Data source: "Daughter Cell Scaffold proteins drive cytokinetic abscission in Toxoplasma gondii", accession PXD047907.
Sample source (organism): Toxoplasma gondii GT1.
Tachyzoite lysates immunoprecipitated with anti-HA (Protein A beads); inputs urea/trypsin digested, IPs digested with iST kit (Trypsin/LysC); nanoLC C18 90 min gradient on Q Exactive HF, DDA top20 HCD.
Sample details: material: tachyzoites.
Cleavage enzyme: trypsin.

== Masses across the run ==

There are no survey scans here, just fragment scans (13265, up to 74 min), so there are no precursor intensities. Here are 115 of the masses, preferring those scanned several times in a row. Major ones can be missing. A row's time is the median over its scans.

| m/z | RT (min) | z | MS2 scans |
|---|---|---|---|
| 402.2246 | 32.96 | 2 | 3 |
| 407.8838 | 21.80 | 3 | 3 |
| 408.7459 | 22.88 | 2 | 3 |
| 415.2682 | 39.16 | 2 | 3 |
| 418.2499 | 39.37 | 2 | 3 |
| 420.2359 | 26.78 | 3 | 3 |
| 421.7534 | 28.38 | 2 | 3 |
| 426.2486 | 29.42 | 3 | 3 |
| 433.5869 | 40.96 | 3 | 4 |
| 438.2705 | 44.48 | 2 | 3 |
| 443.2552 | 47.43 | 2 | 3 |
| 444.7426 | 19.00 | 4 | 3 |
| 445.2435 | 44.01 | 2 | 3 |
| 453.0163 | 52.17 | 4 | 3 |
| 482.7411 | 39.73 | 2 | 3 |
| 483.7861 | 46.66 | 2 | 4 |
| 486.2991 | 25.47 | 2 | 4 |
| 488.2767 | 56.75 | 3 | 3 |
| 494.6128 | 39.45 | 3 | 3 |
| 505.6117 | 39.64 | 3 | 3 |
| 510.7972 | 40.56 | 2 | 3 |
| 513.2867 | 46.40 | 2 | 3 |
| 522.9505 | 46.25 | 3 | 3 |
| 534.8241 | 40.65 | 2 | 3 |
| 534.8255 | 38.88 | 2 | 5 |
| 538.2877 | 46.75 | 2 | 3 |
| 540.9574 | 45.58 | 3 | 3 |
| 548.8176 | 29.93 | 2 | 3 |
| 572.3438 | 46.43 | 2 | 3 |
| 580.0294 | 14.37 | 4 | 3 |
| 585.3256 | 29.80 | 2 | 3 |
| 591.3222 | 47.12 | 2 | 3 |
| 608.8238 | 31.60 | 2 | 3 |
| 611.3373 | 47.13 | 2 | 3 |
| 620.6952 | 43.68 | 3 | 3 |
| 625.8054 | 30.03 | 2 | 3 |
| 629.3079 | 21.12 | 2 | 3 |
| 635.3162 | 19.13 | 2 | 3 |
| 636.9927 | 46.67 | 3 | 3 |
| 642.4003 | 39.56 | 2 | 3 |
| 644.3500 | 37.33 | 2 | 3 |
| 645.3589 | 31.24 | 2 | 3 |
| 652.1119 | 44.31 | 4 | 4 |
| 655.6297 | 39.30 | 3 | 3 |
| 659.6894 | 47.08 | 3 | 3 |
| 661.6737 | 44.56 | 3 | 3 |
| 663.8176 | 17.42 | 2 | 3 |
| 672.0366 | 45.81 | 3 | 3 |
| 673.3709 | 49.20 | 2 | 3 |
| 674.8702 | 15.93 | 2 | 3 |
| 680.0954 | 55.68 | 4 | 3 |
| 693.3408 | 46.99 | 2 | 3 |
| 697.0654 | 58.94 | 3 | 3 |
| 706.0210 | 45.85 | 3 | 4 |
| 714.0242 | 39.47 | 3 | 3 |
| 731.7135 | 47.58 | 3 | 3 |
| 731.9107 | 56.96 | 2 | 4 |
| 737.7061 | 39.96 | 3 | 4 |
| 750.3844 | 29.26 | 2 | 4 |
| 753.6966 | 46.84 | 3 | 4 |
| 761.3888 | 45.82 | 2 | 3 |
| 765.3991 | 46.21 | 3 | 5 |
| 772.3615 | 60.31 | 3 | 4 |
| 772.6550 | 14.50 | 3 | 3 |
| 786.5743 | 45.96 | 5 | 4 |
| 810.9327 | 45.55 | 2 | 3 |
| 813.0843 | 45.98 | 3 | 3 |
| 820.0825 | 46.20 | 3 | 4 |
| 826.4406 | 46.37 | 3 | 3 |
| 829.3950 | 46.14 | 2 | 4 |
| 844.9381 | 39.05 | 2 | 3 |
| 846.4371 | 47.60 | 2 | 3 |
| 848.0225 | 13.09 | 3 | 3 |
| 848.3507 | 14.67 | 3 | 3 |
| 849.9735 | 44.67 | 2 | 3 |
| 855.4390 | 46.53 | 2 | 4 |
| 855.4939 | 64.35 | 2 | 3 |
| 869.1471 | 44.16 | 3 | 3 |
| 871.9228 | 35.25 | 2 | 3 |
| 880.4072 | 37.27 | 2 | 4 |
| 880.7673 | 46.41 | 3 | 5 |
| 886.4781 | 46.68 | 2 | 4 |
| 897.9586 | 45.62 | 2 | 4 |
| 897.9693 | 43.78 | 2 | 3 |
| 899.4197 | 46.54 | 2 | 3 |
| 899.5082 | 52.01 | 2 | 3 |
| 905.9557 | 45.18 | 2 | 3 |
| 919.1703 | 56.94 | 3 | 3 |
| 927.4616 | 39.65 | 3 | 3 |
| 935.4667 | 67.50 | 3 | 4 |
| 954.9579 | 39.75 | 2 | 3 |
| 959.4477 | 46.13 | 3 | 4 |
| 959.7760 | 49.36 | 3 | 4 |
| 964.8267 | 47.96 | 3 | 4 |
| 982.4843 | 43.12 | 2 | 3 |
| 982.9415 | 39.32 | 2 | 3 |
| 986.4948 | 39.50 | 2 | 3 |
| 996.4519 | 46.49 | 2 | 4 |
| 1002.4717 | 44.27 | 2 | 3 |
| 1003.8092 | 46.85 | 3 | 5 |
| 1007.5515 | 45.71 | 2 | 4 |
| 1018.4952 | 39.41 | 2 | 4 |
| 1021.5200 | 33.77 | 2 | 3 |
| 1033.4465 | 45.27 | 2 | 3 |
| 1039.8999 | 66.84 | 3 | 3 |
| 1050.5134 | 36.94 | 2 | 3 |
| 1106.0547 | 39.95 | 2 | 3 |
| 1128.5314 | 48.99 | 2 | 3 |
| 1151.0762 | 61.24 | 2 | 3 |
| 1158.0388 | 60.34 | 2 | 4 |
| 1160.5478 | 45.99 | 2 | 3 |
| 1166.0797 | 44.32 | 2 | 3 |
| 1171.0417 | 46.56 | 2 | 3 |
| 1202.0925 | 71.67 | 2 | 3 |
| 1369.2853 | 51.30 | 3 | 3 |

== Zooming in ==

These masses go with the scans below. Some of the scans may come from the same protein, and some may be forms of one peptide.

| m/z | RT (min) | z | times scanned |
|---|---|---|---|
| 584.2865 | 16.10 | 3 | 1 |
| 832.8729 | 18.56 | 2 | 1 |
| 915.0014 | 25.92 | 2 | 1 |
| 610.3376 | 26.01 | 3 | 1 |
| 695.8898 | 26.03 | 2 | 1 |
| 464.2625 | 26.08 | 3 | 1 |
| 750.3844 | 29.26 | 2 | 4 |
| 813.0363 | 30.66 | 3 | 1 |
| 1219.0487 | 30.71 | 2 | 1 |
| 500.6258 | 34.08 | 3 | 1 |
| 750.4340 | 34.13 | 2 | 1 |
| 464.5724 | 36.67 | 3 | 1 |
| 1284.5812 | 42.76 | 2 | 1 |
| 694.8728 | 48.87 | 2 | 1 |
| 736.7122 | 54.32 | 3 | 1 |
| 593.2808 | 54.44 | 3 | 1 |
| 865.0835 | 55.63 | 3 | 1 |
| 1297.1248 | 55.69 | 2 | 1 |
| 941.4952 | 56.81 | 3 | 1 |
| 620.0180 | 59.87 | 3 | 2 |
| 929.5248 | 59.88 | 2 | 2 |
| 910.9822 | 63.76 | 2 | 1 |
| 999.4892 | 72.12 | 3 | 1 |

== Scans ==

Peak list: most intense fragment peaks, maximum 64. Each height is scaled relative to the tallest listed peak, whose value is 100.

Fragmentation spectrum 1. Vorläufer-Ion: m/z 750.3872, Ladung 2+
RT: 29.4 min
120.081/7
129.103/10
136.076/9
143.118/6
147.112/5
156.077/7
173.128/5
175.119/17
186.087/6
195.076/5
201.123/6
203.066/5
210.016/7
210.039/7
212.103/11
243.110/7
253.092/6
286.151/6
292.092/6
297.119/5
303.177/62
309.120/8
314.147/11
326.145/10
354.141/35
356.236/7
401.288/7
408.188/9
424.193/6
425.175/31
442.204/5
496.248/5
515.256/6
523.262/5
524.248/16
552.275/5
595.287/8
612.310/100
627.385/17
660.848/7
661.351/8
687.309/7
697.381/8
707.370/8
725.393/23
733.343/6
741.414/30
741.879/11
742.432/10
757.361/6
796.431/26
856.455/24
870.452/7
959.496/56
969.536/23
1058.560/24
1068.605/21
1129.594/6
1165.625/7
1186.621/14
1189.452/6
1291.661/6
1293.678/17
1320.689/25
What each peak is: 612.310 (y5) | 303.177 (y2) | 959.496 (y8) | 354.141 (b5-NH3) | 425.175 (b6-NH3) | 796.431 (y7) | 1058.560 (y9) | 725.393 (y6) | 175.119 (y1) | 524.248 (b7-NH3) | 1186.621 (y11) | 314.147 (b4) | 136.076 (imm. Y) | 595.287 (y5-NH3) | 687.309 (b8-NH3) | 243.110 (b3) | 870.452 (b10-H2O) | 286.151 (y2-NH3) | 1129.594 (y10) | 515.256 (y4) | 186.087 (b2) | 424.193 (b6-H2O) | 757.361 (b9-H2O) | 442.204 (b6) | 297.119 (b4-NH3) | 523.262 (b7-H2O)
Leading candidate: QGGAGAVYALPPDQR
Conf.: confident

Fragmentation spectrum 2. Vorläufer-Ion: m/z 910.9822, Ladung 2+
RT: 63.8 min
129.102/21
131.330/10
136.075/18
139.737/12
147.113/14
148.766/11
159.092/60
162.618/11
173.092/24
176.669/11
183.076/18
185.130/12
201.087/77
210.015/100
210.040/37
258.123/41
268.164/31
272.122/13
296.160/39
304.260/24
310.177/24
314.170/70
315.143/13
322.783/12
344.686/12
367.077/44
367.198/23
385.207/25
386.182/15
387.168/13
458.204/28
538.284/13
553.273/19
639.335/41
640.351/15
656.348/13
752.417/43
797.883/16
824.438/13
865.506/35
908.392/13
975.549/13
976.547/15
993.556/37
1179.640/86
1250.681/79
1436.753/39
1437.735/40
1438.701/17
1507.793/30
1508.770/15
What each peak is: 1179.640 (y9) | 1250.681 (y10) | 201.087 (b2) | 314.170 (b3) | 159.092 (imm. W) | 752.417 (y6) | 258.123 (AW internal) | 639.335 (y5) | 296.160 (b3-H2O) | 1436.753 (y11) | 993.556 (y8) | 865.506 (y7) | 1507.793 (y12) | 385.207 (b4) | 310.177 (y2) | 173.092 (a2) | 367.198 (b4-H2O) | 129.102 (y1-H2O) | 553.273 (b5-H2O) | 183.076 (b2-H2O) | 136.075 (imm. Y) | 976.547 (y8-NH3) | 386.182 (AWQ internal) | 147.113 (y1) | 975.549 (y8-H2O) | 538.284 (y4) | 315.143 (WQ internal) | 185.130 (AI internal)
Leading candidate: EAIAWAWQLLTEVYK
Conf.: confident

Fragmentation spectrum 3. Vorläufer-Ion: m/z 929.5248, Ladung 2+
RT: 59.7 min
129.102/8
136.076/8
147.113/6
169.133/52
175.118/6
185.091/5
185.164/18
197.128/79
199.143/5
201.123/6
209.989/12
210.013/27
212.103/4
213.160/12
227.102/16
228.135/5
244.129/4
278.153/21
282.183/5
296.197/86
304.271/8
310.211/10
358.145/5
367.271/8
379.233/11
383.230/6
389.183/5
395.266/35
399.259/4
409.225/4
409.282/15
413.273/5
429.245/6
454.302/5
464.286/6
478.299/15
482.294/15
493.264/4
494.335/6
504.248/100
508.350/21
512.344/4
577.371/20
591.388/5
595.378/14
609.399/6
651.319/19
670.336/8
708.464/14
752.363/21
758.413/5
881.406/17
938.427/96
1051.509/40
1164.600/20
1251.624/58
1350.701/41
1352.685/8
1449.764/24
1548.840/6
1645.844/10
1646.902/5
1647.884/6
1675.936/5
What each peak is: 504.248 (y4) | 938.427 (y8) | 296.197 (VPV internal) | 197.128 (VP internal) | 1251.624 (y11) | 169.133 (VP-CO internal) | 1350.701 (y12) | 1051.509 (y9) | 395.266 (VPVV internal) | 1449.764 (y13) | 508.350 (b5) | 278.153 (y2) | 752.363 (y6) | 1164.600 (y10) | 651.319 (y5) | 185.164 (a2) | 881.406 (y7) | 227.102 (PE internal) | 409.282 (b4) | 482.294 (PVVVS internal) | 595.378 (PVVVSL internal) | 213.160 (b2) | 310.211 (b3) | 129.102 (y1-H2O) | 147.113 (y1) | 201.123 (SL internal) | 1548.840 (y14) | 358.145 (PEM internal) | 413.273 (VSLL internal) | 389.183 (y3-H2O) | 199.143 (VV internal) | 399.259 (VVSL internal)
Leading candidate: LVPVVVSLLGETFPEMK
Conf.: confident

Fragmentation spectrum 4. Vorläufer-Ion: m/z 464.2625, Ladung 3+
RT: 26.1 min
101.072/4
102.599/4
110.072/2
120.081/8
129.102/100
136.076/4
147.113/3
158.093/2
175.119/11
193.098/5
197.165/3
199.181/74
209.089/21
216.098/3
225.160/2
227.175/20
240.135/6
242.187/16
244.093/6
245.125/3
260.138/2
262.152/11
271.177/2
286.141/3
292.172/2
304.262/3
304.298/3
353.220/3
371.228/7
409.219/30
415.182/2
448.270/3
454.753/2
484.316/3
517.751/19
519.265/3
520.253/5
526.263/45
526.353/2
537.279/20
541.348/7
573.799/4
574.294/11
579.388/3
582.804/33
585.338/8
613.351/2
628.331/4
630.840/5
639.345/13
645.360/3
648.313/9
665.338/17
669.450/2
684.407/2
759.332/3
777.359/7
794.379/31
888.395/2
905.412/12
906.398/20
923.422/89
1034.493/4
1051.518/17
What each peak is: 923.422 (y7) | 199.181 (a2) | 526.263 (y8 2+) | 582.804 (y9 2+) | 794.379 (y6) | 409.219 (y3) | 227.175 (b2) | 537.279 (y4) | 906.398 (y7-NH3) | 517.751 (y8-NH3 2+) | 665.338 (y5) | 1051.518 (y8) | 242.187 (LK internal) | 639.345 (y10 2+) | 905.412 (y7-H2O) | 574.294 (y9-NH3 2+) | 175.119 (y1) | 262.152 (y2) | 648.313 (y5-NH3) | 120.081 (imm. F) | 371.228 (LKE internal) | 777.359 (y6-NH3) | 520.253 (y4-NH3) | 573.799 (y9-H2O 2+) | 101.072 (imm. Q) | 1034.493 (y8-NH3) | 245.125 (y2-NH3) | 484.316 (LLKE internal) | 353.220 (LKE-H2O internal) | 579.388 (b5-H2O) | 519.265 (y4-H2O) | 158.093 (y1-NH3) | 260.138 (y4-H2O 2+)
Leading candidate: ILLKEEQQFSR
Conf.: confident

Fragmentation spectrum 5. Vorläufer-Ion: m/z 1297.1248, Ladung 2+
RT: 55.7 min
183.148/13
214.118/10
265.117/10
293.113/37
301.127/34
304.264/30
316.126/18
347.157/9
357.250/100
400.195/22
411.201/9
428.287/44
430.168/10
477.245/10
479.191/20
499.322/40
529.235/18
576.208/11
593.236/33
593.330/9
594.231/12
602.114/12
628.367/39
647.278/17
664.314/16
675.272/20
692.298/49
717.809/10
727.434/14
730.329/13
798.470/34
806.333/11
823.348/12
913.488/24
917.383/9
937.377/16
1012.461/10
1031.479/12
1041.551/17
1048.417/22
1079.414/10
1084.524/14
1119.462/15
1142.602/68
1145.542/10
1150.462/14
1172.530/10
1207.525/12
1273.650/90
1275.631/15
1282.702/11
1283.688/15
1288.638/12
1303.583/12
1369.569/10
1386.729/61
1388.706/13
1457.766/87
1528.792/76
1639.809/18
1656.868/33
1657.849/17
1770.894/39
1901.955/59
What each peak is: 357.250 (y3) | 1273.650 (y12) | 1457.766 (y14) | 1528.792 (y15) | 1142.602 (y11) | 1386.729 (y13) | 1901.955 (y18) | 692.298 (b5) | 428.287 (y4) | 499.322 (y5) | 1770.894 (y17) | 628.367 (y6) | 293.113 (b2) | 301.127 (WN internal) | 798.470 (y8) | 1656.868 (y16) | 593.236 (b4) | 913.488 (y9) | 400.195 (WNV internal) | 1048.417 (b8-NH3) | 675.272 (b5-NH3) | 479.191 (b3) | 1639.809 (y16-NH3) | 1041.551 (y10) | 937.377 (b7) | 1119.462 (b9-NH3) | 727.434 (y7) | 1303.583 (b11-NH3) | 1207.525 (b10) | 823.348 (b6) | 576.208 (b4-NH3) | 806.333 (b6-NH3) | 214.118 (NV internal) | 265.117 (a2)
Leading candidate: YEWNVMNQAALMTQDAVEAAPIK
Conf.: confident

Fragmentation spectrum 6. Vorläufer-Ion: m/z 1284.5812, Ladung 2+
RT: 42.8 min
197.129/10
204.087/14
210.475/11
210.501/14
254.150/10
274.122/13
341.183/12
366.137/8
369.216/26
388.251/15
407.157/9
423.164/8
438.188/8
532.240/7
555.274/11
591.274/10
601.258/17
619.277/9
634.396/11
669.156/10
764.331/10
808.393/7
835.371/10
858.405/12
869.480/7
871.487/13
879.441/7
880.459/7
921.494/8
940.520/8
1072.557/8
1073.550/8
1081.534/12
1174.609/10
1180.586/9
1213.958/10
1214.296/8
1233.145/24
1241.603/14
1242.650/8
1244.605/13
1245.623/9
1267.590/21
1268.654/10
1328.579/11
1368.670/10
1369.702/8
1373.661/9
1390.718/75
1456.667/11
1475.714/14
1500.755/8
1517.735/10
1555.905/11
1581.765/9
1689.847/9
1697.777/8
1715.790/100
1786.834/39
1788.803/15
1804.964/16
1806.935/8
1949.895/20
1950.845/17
What each peak is: 1715.790 (y16) | 1786.834 (y17) | 1949.895 (y18) | 601.258 (b6-H2O) | 388.251 (y4) | 1244.605 (y11) | 1081.534 (y10) | 858.405 (y16 2+) | 634.396 (y6) | 764.331 (b7-H2O) | 835.371 (b8-H2O) | 254.150 (GPV internal) | 1373.661 (y12) | 619.277 (b6) | 366.137 (b3) | 1697.777 (y16-H2O) | 921.494 (y9)
Leading candidate: SYDGPVYAPTGSEYC(cam)SAEFVGALK
Conf.: fairly confident

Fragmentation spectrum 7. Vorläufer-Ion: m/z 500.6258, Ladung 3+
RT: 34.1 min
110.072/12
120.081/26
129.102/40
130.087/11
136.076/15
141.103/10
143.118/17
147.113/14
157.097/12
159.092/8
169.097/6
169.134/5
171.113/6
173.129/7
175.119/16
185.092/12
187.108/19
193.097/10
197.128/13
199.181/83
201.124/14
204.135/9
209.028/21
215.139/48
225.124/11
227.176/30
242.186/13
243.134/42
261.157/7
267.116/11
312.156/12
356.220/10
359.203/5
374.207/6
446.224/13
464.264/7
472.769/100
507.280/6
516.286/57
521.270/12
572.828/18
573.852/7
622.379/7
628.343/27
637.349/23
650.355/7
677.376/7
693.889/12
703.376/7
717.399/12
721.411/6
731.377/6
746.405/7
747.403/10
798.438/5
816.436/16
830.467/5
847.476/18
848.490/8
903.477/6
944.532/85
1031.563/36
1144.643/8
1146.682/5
What each peak is: 472.769 (y9 2+) | 944.532 (y9) | 199.181 (a2) | 516.286 (y10 2+) | 215.139 (LE-CO internal) | 243.134 (LE internal) | 129.102 (y1-H2O) | 1031.563 (y10) | 227.176 (b2) | 628.343 (y12-H2O 2+) | 637.349 (y12 2+) | 187.108 (y2-NH3) | 572.828 (y11 2+) | 847.476 (y8) | 143.118 (GL-CO internal) | 136.076 (imm. Y) | 147.113 (y1) | 201.124 (LS internal) | 157.097 (SP-CO internal) | 521.270 (y5) | 693.889 (y13 2+) | 185.092 (SP internal) | 130.087 (y1-NH3) | 225.124 (LE-H2O internal) | 356.220 (b3) | 204.135 (y2) | 1144.643 (y11) | 261.157 (y3) | 173.129 (LS-CO internal) | 677.376 (y6) | 507.280 (y10-H2O 2+) | 171.113 (GL internal)
Leading candidate: ILELSPGLRPYGGK
Conf.: confident

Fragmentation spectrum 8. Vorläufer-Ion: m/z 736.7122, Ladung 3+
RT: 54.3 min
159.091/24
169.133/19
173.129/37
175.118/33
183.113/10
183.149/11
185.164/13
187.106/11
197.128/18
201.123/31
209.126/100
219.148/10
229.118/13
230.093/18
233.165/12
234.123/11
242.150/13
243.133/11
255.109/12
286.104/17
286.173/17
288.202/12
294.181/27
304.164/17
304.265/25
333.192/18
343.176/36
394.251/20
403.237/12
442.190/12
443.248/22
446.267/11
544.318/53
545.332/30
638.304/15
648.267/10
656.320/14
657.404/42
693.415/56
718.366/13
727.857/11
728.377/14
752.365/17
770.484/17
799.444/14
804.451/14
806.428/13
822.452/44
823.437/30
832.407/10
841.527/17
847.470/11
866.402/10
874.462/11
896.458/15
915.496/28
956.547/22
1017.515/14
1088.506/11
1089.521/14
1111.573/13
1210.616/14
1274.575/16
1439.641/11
What each peak is: 544.318 (y4) | 657.404 (y5) | 175.118 (y1) | 956.547 (y8) | 770.484 (y6) | 841.527 (y7) | 1017.515 (b19 2+) | 288.202 (y2)
Leading candidate: DDTANVAHLDSLDALIQQLR
Conf.: fairly confident

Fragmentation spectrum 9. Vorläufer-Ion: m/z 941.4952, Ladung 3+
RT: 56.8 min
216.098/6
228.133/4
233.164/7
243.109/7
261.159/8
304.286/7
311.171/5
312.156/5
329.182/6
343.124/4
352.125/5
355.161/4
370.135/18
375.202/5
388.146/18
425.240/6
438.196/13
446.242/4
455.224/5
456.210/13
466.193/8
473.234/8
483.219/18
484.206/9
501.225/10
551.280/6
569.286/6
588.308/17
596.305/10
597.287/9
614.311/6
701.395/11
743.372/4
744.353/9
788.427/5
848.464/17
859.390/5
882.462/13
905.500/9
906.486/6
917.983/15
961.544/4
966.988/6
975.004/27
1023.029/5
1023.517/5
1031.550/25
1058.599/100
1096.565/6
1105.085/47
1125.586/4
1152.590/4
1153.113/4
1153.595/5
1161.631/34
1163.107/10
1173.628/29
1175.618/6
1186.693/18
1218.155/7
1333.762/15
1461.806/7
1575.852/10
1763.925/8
What each peak is: 1058.599 (y9) | 1105.085 (y19 2+) | 1161.631 (y20 2+) | 975.004 (y17 2+) | 1031.550 (y18 2+) | 483.219 (b5-H2O) | 1186.693 (y10) | 388.146 (b4) | 370.135 (b4-H2O) | 848.464 (y7) | 588.308 (y5) | 1333.762 (y11) | 917.983 (y16 2+) | 882.462 (y15 2+) | 701.395 (y6) | 596.305 (b6-H2O) | 501.225 (b5) | 1575.852 (y13) | 744.353 (b7-NH3) | 597.287 (b6-NH3) | 484.206 (b5-NH3) | 1763.925 (y15) | 473.234 (a5) | 261.159 (LF internal) | 243.109 (NQ internal) | 1461.806 (y12) | 1218.155 (y21 2+) | 233.164 (LF-CO internal) | 329.182 (NTL internal) | 216.098 (NT internal) | 614.311 (b6) | 1096.565 (y19-NH3 2+) | 788.427 (y13 2+) | 311.171 (NTL-H2O internal) | 1023.029 (y18-NH3 2+) | 375.202 (FIN internal) | 1153.113 (y20-NH3 2+) | 743.372 (b7-H2O) | 961.544 (y8) | 446.242 (FINA internal) | 228.133 (IN internal)
Leading candidate: GDNTLLFINAGMNQFKPIFLGQIDR
Conf.: confident

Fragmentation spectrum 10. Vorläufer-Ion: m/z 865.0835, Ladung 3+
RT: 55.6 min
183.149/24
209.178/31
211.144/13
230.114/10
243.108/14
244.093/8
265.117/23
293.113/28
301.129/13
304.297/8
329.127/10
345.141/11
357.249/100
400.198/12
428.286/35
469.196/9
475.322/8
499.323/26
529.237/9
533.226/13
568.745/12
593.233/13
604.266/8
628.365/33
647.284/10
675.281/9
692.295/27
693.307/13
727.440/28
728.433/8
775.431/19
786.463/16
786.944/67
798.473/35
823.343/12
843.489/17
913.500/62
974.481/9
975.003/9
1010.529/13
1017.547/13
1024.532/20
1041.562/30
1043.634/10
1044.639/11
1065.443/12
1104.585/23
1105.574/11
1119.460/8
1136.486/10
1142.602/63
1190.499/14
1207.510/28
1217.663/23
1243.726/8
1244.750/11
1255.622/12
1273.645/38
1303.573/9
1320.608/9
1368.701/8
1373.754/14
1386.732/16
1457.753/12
Same neutral mass as scan 5, in a different charge state and at about the same time. Shared peaks include scan 5's y7, y8, y9, y10, y11, y12, y13 and y14.
What each peak is: 357.249 (y3) | 1142.602 (y11) | 913.500 (y9) | 1273.645 (y12) | 428.286 (y4) | 798.473 (y8) | 628.365 (y6) | 1041.562 (y10) | 727.440 (y7) | 1207.510 (b10) | 293.113 (b2) | 692.295 (b5) | 499.323 (y5) | 183.149 (PI-CO internal) | 265.117 (a2) | 1024.532 (y10-NH3) | 1386.732 (y13) | 243.108 (NQ internal) | 1190.499 (b10-NH3) | 301.129 (WN internal) | 593.233 (b4) | 211.144 (PI internal) | 400.198 (WNV internal) | 1065.443 (b8) | 823.343 (b6) | 1457.753 (y14) | 1255.622 (y12-H2O) | 345.141 (TQD internal) | 230.114 (TQ internal) | 1136.486 (b9) | 1320.608 (b11) | 1303.573 (b11-NH3) | 675.281 (b5-NH3) | 529.237 (EWNV internal) | 244.093 (QD internal) | 1368.701 (y13-H2O) | 1119.460 (b9-NH3)
Leading candidate: YEWNVMNQAALMTQDAVEAAPIK
Conf.: confident

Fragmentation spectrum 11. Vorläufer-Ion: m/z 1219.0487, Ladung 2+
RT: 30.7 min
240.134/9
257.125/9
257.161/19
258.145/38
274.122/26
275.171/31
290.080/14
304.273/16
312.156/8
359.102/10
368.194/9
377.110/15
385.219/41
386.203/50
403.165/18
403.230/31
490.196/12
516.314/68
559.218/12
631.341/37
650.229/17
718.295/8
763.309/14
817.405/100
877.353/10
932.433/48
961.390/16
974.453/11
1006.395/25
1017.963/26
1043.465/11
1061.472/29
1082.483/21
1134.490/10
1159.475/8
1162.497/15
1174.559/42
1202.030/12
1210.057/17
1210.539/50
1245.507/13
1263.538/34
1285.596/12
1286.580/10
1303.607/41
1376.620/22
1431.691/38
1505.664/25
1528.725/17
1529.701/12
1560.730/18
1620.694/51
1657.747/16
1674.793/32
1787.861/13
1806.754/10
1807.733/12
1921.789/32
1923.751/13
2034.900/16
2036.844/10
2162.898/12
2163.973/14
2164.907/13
What each peak is: 817.405 (y7) | 516.314 (y4) | 1620.694 (b13) | 1210.539 (prec-NH3 2+) | 386.203 (y3-NH3) | 932.433 (y8) | 1174.559 (y10) | 385.219 (y3-H2O) | 1303.607 (y11) | 258.145 (y2-NH3) | 1431.691 (y12) | 631.341 (y5) | 1263.538 (b10) | 1674.793 (y14) | 1921.789 (b16) | 403.230 (y3) | 275.171 (y2) | 1061.472 (y9) | 1017.963 (y17 2+) | 274.122 (b2) | 1006.395 (b8) | 1505.664 (b12) | 1376.620 (b11) | 1082.483 (y18 2+) | 257.161 (y2-H2O) | 403.165 (b3) | 1560.730 (y13) | 650.229 (b5) | 1210.057 (prec-H2O 2+) | 961.390 (b16 2+) | 1657.747 (y14-NH3) | 377.110 (C(cam)ES internal) | 1162.497 (y19 2+) | 763.309 (b6) | 2163.973 (y18) | 290.080 (C(cam)E internal) | 1787.861 (y15) | 2162.898 (b18) | 490.196 (b4) | 1285.596 (y11-H2O) | 1043.465 (y9-H2O) | 974.453 (y16 2+) | 359.102 (C(cam)ES-H2O internal) | 1134.490 (b9) | 1806.754 (b15) | 1286.580 (y11-NH3) | 877.353 (b7) | 257.125 (QQ internal)
Leading candidate: IC(cam)ESC(cam)LNEKELEDGEDIQQK
Conf.: confident

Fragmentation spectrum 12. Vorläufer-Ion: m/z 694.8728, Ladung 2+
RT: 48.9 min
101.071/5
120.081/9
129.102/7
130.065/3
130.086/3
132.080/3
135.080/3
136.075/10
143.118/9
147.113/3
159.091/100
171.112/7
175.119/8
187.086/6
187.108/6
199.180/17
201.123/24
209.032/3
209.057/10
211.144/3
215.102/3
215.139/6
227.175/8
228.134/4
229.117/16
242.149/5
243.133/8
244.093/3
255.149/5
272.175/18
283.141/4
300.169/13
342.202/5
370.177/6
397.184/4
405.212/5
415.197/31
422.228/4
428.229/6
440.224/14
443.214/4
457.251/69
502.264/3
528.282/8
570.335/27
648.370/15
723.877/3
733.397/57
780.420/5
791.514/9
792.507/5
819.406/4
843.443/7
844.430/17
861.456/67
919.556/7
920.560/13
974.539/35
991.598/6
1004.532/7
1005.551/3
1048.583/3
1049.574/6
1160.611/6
What each peak is: 159.091 (imm. W) | 457.251 (y4) | 861.456 (y7) | 733.397 (y6) | 974.539 (y8) | 415.197 (b3) | 570.335 (y5) | 201.123 (a2) | 272.175 (IW-CO internal) | 844.430 (y7-NH3) | 229.117 (b2) | 440.224 (y4-NH3) | 300.169 (IW internal) | 136.075 (imm. Y) | 528.282 (b4) | 175.119 (y1) | 1160.611 (y9) | 428.229 (WLQ internal) | 101.071 (imm. Q) | 405.212 (LQY internal) | 242.149 (LQ internal) | 283.141 (PAN internal) | 819.406 (b6) | 397.184 (b3-H2O) | 502.264 (QYLP internal) | 211.144 (LP internal)
Leading candidate: DIWLQYLPANR
Conf.: confident

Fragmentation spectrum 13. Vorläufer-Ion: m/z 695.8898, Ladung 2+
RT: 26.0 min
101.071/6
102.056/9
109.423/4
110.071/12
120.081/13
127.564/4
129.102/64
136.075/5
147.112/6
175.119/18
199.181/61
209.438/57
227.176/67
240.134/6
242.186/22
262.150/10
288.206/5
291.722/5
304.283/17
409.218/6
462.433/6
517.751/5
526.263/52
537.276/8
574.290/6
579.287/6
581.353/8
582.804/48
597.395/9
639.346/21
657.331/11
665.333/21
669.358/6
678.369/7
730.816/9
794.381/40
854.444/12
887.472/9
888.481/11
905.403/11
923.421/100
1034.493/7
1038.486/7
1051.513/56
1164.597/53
The same neutral mass as scan 4, in a different charge state and at about the same time. Recurring here: scan 4's y4, y5, y6, y7, y8, y8 2+, y9 2+ and y10 2+.
What each peak is: 923.421 (y7) | 227.176 (b2) | 199.181 (a2) | 1051.513 (y8) | 1164.597 (y9) | 526.263 (y8 2+) | 582.804 (y9 2+) | 794.381 (y6) | 242.186 (LK internal) | 665.333 (y5) | 639.346 (y10 2+) | 175.119 (y1) | 120.081 (imm. F) | 905.403 (y7-H2O) | 262.150 (y2) | 102.056 (imm. E) | 597.395 (b5) | 537.276 (y4) | 1034.493 (y8-NH3) | 101.071 (imm. Q) | 574.290 (y9-NH3 2+) | 409.218 (y3) | 517.751 (y8-NH3 2+)
Leading candidate: ILLKEEQQFSR
Conf.: confident

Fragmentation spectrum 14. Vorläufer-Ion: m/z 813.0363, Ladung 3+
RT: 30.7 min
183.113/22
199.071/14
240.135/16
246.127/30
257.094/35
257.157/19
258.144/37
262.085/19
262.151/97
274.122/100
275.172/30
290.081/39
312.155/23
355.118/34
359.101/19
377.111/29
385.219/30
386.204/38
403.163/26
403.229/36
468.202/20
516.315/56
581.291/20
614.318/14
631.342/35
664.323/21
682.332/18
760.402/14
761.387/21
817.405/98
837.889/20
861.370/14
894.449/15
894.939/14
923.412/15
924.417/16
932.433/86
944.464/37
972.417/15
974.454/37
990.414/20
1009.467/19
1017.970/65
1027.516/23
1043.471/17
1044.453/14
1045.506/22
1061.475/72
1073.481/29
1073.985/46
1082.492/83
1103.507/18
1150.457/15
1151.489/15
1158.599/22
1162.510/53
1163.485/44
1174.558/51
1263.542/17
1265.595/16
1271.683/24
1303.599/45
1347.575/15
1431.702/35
The same neutral mass as scan 11, in a different charge state and at about the same time. Shared peaks include scan 11's y9, y10, y11, y12, y16 2+, y17 2+, y18 2+ and y19 2+.
What each peak is: 274.122 (b2) | 817.405 (y7) | 932.433 (y8) | 1082.492 (y18 2+) | 1061.475 (y9) | 1017.970 (y17 2+) | 516.315 (y4) | 1162.510 (y19 2+) | 1174.558 (y10) | 1073.985 (y18-NH3 2+) | 1303.599 (y11) | 290.081 (C(cam)E internal) | 386.204 (y3-NH3) | 258.144 (y2-NH3) | 974.454 (y16 2+) | 403.229 (y3) | 631.342 (y5) | 1431.702 (y12) | 275.172 (y2) | 385.219 (y3-H2O) | 246.127 (a2) | 377.111 (C(cam)ES internal) | 1073.481 (y18-H2O 2+) | 403.163 (b3) | 837.889 (y14 2+) | 359.101 (C(cam)ES-H2O internal) | 262.085 (C(cam)E-CO internal) | 1043.471 (y9-H2O) | 1263.542 (b10) | 614.318 (y5-NH3) | 1044.453 (y9-NH3)
Leading candidate: IC(cam)ESC(cam)LNEKELEDGEDIQQK
Conf.: confident

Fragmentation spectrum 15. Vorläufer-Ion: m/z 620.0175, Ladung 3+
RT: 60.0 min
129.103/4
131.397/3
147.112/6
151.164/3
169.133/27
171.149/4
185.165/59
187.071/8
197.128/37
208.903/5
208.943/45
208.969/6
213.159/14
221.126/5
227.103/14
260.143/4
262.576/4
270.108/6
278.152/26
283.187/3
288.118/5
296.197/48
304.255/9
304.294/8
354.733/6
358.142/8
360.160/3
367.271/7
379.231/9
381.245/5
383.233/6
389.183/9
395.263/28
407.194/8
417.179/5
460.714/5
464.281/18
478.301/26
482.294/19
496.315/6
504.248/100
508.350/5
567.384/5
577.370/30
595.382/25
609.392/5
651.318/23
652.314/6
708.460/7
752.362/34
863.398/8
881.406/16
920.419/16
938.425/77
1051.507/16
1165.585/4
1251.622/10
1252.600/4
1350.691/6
Same neutral mass as scan 3, at another charge and at about the same time. The peaks in common include scan 3's y4, y5, y6, y7, y8, y9, y11 and y12.
What each peak is: 504.248 (y4) | 938.425 (y8) | 185.165 (a2) | 296.197 (VPV internal) | 197.128 (VP internal) | 752.362 (y6) | 395.263 (VPVV internal) | 169.133 (VP-CO internal) | 278.152 (y2) | 595.382 (PVVVSL internal) | 651.318 (y5) | 482.294 (PVVVS internal) | 1051.507 (y9) | 920.419 (y8-H2O) | 881.406 (y7) | 213.159 (b2) | 227.103 (PE internal) | 1251.622 (y11) | 389.183 (y3-H2O) | 358.142 (PEM internal) | 187.071 (GE internal) | 863.398 (y7-H2O) | 407.194 (y3) | 1350.691 (y12) | 147.112 (y1) | 270.108 (GET-H2O internal) | 460.714 (y8-H2O 2+) | 508.350 (b5) | 288.118 (GET internal) | 260.143 (y2-H2O) | 129.103 (y1-H2O)
Leading candidate: LVPVVVSLLGETFPEMK
Conf.: confident

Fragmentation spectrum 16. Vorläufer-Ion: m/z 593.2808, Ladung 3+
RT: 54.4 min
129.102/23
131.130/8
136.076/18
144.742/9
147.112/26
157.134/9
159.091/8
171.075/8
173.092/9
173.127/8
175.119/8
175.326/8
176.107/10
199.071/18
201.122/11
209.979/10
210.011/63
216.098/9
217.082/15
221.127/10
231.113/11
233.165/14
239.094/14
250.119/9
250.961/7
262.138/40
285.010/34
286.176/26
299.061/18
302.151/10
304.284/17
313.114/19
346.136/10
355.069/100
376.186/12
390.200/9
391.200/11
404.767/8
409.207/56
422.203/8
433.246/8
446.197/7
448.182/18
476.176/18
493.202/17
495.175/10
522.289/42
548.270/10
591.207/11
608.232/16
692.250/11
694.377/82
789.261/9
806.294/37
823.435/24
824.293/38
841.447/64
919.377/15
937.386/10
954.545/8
What each peak is: 694.377 (y6) | 841.447 (y7) | 409.207 (y3) | 522.289 (y4) | 262.138 (y2) | 824.293 (b7) | 806.294 (b7-H2O) | 147.112 (y1) | 286.176 (TAL internal) | 823.435 (y7-H2O) | 129.102 (y1-H2O) | 313.114 (b3-NH3) | 199.071 (b2-NH3) | 476.176 (b4-NH3) | 136.076 (imm. Y) | 493.202 (b4) | 608.232 (b5) | 919.377 (b8-H2O) | 217.082 (DT internal) | 376.186 (DLF internal) | 391.200 (y3-H2O) | 692.250 (b6-NH3) | 591.207 (b5-NH3) | 302.151 (a3) | 937.386 (b8) | 216.098 (b2) | 173.092 (TA internal) | 954.545 (y8) | 433.246 (LFTA internal)
Leading candidate: QSNYDTDLFTALFDK
Conf.: confident

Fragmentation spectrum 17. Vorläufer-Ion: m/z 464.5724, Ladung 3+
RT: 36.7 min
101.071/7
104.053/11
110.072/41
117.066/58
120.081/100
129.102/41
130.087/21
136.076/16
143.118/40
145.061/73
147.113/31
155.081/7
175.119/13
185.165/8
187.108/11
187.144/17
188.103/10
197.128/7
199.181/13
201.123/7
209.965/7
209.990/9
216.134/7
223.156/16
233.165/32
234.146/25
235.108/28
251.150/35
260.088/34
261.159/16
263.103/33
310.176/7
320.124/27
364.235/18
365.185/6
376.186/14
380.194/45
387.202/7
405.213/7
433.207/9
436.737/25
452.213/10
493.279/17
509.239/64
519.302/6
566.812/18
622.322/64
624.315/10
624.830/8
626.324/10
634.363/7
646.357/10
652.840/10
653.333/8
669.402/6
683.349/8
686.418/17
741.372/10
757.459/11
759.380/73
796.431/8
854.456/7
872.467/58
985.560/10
What each peak is: 120.081 (imm. F) | 145.061 (b2) | 759.380 (y7) | 509.239 (y5) | 622.322 (y6) | 872.467 (y8) | 117.066 (a2) | 380.194 (y7 2+) | 129.102 (y1-H2O) | 110.072 (imm. H) | 251.150 (LH internal) | 260.088 (b3) | 263.103 (DF internal) | 233.165 (FI-CO internal) | 147.113 (y1) | 235.108 (DF-CO internal) | 320.124 (GDF internal) | 234.146 (y2) | 436.737 (y8 2+) | 130.087 (y1-NH3) | 364.235 (ILH internal) | 566.812 (y10 2+) | 493.279 (y9 2+) | 261.159 (FI internal) | 223.156 (LH-CO internal) | 376.186 (DFI internal) | 104.053 (imm. M) | 652.840 (y12 2+) | 452.213 (y4) | 741.372 (y7-H2O) | 433.207 (GDFI internal) | 216.134 (y2-H2O) | 854.456 (y8-H2O) | 365.185 (y3)
Leading candidate: SGDFILHIGSMSK
Conf.: confident

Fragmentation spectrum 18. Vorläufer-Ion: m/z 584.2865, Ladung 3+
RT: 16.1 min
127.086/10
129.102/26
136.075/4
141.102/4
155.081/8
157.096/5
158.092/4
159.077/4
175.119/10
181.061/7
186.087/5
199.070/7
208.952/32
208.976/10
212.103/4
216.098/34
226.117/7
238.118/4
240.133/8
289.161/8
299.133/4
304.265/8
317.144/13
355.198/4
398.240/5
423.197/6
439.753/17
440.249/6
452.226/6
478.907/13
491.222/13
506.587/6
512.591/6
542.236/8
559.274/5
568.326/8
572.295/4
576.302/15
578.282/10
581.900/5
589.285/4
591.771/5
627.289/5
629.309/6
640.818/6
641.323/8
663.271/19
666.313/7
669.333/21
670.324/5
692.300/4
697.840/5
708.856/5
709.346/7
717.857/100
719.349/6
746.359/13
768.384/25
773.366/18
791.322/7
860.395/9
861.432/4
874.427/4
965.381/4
What each peak is: 717.857 (y14 2+) | 216.098 (b2) | 768.384 (y15 2+) | 669.333 (y13 2+) | 439.753 (y8 2+) | 576.302 (y11 2+) | 478.907 (y14 3+) | 317.144 (b3) | 175.119 (y1) | 127.086 (PG-CO internal) | 578.282 (prec-H2O 3+) | 568.326 (y5) | 641.323 (y12 2+ isotope) | 155.081 (PG internal) | 226.117 (PQ internal) | 199.070 (b2-NH3) | 709.346 (y14-NH3 2+) | 512.591 (y15 3+) | 640.818 (y12 2+) | 708.856 (y14-H2O 2+) | 299.133 (b3-H2O) | 158.092 (y1-NH3)
Leading candidate: SQTPGESGEPGRPPQAR
Conf.: confident
Another precursor seems to contribute: AGGATTPSAASSGAGDSDGGR [z=3] - 186.087 (b3) | 289.161 (y3) | 491.222 (y5) | 663.271 (y7)

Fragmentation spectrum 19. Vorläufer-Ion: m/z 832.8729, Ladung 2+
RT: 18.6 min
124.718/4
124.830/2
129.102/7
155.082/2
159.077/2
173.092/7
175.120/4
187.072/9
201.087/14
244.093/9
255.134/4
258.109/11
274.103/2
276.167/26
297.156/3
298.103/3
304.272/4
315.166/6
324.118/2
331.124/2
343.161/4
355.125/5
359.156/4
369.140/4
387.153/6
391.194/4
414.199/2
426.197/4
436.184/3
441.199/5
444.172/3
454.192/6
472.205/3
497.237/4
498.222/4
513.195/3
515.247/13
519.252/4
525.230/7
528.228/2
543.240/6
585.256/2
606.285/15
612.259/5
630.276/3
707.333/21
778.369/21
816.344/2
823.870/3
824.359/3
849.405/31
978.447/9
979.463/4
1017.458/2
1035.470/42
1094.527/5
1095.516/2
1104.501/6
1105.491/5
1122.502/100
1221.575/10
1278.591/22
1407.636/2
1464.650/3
What each peak is: 1122.502 (y11) | 1035.470 (y10) | 849.405 (y8) | 276.167 (y2) | 1278.591 (y13) | 707.333 (y6) | 778.369 (y7) | 606.285 (y5) | 201.087 (b2) | 515.247 (a6) | 258.109 (b3) | 1221.575 (y12) | 244.093 (QD internal) | 187.072 (EG internal) | 978.447 (y9) | 173.092 (a2) | 525.230 (b6-H2O) | 1104.501 (y11-H2O) | 387.153 (b4) | 543.240 (b6) | 612.259 (b7-H2O) | 175.120 (y1) | 519.252 (y4) | 391.194 (y3) | 359.156 (a4) | 343.161 (GEGV internal) | 369.140 (b4-H2O) | 823.870 (prec-H2O 2+) | 1464.650 (y15) | 444.172 (b5) | 630.276 (b7) | 824.359 (prec-NH3 2+) | 816.344 (b9) | 331.124 (SQD internal) | 274.103 (SGE internal) | 1407.636 (y14) | 159.077 (EG-CO internal) | 1017.458 (y10-H2O)
Leading candidate: AEGEGVSGEAATSQDTR
Conf.: confident

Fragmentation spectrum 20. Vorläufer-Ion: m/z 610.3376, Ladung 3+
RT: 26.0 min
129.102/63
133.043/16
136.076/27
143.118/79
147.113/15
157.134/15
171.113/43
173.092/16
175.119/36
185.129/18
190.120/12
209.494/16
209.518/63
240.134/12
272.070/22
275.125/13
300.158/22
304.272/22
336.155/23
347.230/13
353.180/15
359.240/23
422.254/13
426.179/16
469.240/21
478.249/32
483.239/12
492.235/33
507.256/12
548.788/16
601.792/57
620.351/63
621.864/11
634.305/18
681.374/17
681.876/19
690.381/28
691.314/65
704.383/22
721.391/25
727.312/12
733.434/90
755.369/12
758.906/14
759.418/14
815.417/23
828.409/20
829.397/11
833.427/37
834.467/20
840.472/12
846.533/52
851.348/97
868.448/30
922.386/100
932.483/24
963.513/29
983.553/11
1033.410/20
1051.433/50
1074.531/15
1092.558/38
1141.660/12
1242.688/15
What each peak is: 733.434 (y6) | 620.351 (y5) | 846.533 (y7) | 175.119 (y1) | 492.235 (b9 2+) | 690.381 (y12 2+) | 359.240 (y3) | 828.409 (b8-H2O) | 681.876 (y12-NH3 2+) | 185.129 (b2) | 681.374 (y12-H2O 2+) | 548.788 (b10 2+) | 157.134 (a2) | 1242.688 (y11) | 758.906 (y13 2+) | 1141.660 (y10) | 483.239 (b9-H2O 2+) | 829.397 (b8-NH3)
Leading candidate: LAQHHTGTHLLNFALR
Conf.: confident
Another precursor seems to contribute: KEELTLSC(cam)IK [z=2] - 147.113 (y1) | 507.256 (y4) | 721.391 (y6) | 963.513 (y8) | 1092.558 (y9)

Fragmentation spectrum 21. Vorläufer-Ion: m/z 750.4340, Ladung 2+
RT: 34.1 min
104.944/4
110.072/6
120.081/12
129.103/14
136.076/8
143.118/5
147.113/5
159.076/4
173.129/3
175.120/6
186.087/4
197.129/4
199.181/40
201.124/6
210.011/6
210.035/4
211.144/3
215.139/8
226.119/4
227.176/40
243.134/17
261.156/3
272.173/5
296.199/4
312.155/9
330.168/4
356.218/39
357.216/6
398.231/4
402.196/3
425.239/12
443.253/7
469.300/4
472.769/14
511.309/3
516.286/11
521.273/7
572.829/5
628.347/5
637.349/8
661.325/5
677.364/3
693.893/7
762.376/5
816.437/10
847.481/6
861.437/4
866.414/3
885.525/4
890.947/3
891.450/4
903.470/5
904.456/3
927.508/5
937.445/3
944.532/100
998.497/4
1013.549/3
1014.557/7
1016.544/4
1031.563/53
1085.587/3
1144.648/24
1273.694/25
Same neutral mass as scan 7, in a different charge state and at about the same time. The peaks in common include scan 7's y9, y9 2+, y10, y10 2+, y11, y11 2+, y12 2+ and y13 2+.
What each peak is: 944.532 (y9) | 1031.563 (y10) | 227.176 (b2) | 199.181 (a2) | 356.218 (b3) | 1273.694 (y12) | 1144.648 (y11) | 243.134 (LE internal) | 129.103 (y1-H2O) | 472.769 (y9 2+) | 516.286 (y10 2+) | 312.155 (ELS-H2O internal) | 637.349 (y12 2+) | 136.076 (imm. Y) | 215.139 (LE-CO internal) | 521.273 (y5) | 443.253 (LELS internal) | 693.893 (y13 2+) | 201.124 (LS internal) | 847.481 (y8) | 628.347 (y12-H2O 2+) | 147.113 (y1) | 572.829 (y11 2+) | 927.508 (y9-NH3) | 330.168 (ELS internal) | 469.300 (b4) | 1013.549 (y10-H2O) | 173.129 (LS-CO internal) | 261.156 (y3)
Leading candidate: ILELSPGLRPYGGK
Conf.: confident

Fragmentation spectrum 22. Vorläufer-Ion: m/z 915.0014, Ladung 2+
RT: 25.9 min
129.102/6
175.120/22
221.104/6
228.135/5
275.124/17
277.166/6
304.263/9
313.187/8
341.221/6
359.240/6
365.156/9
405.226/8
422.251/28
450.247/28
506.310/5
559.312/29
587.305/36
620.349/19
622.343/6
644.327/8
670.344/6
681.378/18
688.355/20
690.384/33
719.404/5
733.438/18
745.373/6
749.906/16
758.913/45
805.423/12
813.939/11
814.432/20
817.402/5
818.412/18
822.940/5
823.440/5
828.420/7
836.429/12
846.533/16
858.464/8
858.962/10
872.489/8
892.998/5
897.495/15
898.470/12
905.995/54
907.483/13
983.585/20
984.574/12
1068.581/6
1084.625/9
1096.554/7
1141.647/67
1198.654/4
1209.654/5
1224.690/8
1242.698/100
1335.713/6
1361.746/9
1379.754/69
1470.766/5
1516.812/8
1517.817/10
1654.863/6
Same neutral mass as scan 20, at another charge and at about the same time. Shared peaks include that scan's y3, y5, y6, y7, y10, y11, y12 2+ and y13 2+.
What each peak is: 1242.698 (y11) | 1379.754 (y12) | 1141.647 (y10) | 905.995 (prec-H2O 2+) | 758.913 (y13 2+) | 587.305 (b5) | 690.384 (y12 2+) | 559.312 (a5) | 450.247 (b4) | 422.251 (a4) | 175.120 (y1) | 814.432 (y14-NH3 2+) | 983.585 (y8) | 688.355 (b6) | 620.349 (y5) | 733.438 (y6) | 681.378 (y12-H2O 2+) | 275.124 (HH internal) | 749.906 (y13-H2O 2+) | 846.533 (y7) | 813.939 (y14-H2O 2+) | 858.962 (y15 2+ isotope) | 1517.817 (y13 isotope) | 1084.625 (y9) | 1361.746 (y12-H2O) | 858.464 (y15 2+) | 313.187 (b3) | 1516.812 (y13) | 1224.690 (y11-H2O) | 828.420 (b8-H2O) | 1096.554 (b10) | 745.373 (b7) | 359.240 (y3) | 1654.863 (b15) | 341.221 (LLN internal) | 670.344 (b6-H2O) | 506.310 (y4) | 1209.654 (b11) | 823.440 (y14 2+ isotope) | 228.135 (LN internal) | 1470.766 (b13) | 822.940 (y14 2+)
Leading candidate: LAQHHTGTHLLNFALR
Conf.: confident

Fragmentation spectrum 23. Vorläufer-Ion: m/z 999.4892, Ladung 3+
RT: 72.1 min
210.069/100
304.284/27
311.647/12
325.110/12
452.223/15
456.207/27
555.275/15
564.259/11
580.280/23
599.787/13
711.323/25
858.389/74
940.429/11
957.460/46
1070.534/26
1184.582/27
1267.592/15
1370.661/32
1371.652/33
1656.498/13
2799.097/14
What each peak is: 858.389 (y6) | 957.460 (y7) | 1370.661 (y10) | 456.207 (b5-H2O) | 1184.582 (y9) | 1070.534 (y8) | 711.323 (y5) | 580.280 (y4) | 452.223 (y3) | 555.275 (b6-H2O) | 940.429 (y7-NH3)
Leading candidate: DASSLVNADDPSVLEIWNLVFMQYNR
Conf.: fairly confident

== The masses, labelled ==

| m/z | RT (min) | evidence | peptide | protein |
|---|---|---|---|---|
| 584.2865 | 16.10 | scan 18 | SQTPGESGEPGRPPQAR | Alpha and gamma adaptin-binding protein p34 (S7UT03) |
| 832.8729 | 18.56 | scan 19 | AEGEGVSGEAATSQDTR | Serine/threonine-protein phosphatase T (S7UTT9) |
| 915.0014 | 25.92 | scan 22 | LAQHHTGTHLLNFALR | Alanine--tRNA ligase (S7WHV1) |
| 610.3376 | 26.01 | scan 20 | LAQHHTGTHLLNFALR | Alanine--tRNA ligase (S7WHV1) |
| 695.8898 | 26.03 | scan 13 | ILLKEEQQFSR | Alanine--tRNA ligase (S7WHV1) |
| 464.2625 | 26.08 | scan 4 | ILLKEEQQFSR | Alanine--tRNA ligase (S7WHV1) |
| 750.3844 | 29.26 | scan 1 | QGGAGAVYALPPDQR | Alanine--tRNA ligase (S7WHV1) |
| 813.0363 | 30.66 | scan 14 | IC(cam)ESC(cam)LNEKELEDGEDIQQK | Alanine--tRNA ligase (S7WHV1) |
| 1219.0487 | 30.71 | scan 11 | IC(cam)ESC(cam)LNEKELEDGEDIQQK | Alanine--tRNA ligase (S7WHV1) |
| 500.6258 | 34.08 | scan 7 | ILELSPGLRPYGGK | Alanine--tRNA ligase (S7WHV1) |
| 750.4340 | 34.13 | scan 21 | ILELSPGLRPYGGK | Alanine--tRNA ligase (S7WHV1) |
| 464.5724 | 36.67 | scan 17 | SGDFILHIGSMSK | Alanine--tRNA ligase (S7WHV1) |
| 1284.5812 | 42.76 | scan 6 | SYDGPVYAPTGSEYC(cam)SAEFVGALK | Serine/threonine-protein phosphatase T (S7UTT9) |
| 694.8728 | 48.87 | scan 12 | DIWLQYLPANR | Alanine--tRNA ligase (S7WHV1) |
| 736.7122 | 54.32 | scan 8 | DDTANVAHLDSLDALIQQLR | Alpha and gamma adaptin-binding protein p34 (S7UT03) |
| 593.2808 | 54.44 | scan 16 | QSNYDTDLFTALFDK | Alanine--tRNA ligase (S7WHV1) |
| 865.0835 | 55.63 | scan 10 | YEWNVMNQAALMTQDAVEAAPIK | Alanine--tRNA ligase (S7WHV1) |
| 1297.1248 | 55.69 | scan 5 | YEWNVMNQAALMTQDAVEAAPIK | Alanine--tRNA ligase (S7WHV1) |
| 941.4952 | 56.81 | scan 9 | GDNTLLFINAGMNQFKPIFLGQIDR | Alanine--tRNA ligase (S7WHV1) |
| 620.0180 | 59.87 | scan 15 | LVPVVVSLLGETFPEMK | Alanine--tRNA ligase (S7WHV1) |
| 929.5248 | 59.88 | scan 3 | LVPVVVSLLGETFPEMK | Alanine--tRNA ligase (S7WHV1) |
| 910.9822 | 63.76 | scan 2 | EAIAWAWQLLTEVYK | Alanine--tRNA ligase (S7WHV1) |
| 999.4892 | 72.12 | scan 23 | DASSLVNADDPSVLEIWNLVFMQYNR | Alanine--tRNA ligase (S7WHV1) |

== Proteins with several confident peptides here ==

- Scans 1, 2, 3, 4, 5, 7, 9, 10, 11, 12, 13, 14, 15, 16, 17, 20, 21, 22 and 23: 13 peptides of Alanine--tRNA ligase (TGGT1_219540, S7WHV1). These scans cover residues 297-321, 375-389, 417-427, 461-486, 517-545, 612-628, 637-647, 724-738, 756-778, 846-858, 879-894 and 922-941 of its 1280 residues.
- Scans 6 and 19: 2 peptides of Serine/threonine-protein phosphatase T (TGGT1_312200, S7UTT9). These scans cover residues 2-18 and 222-245 of its 548 residues.
- Scans 8 and 18: 2 peptides of Alpha and gamma adaptin-binding protein p34 (TGGT1_309050, S7UT03). These scans cover residues 603-619 and 728-747 of its 784 residues.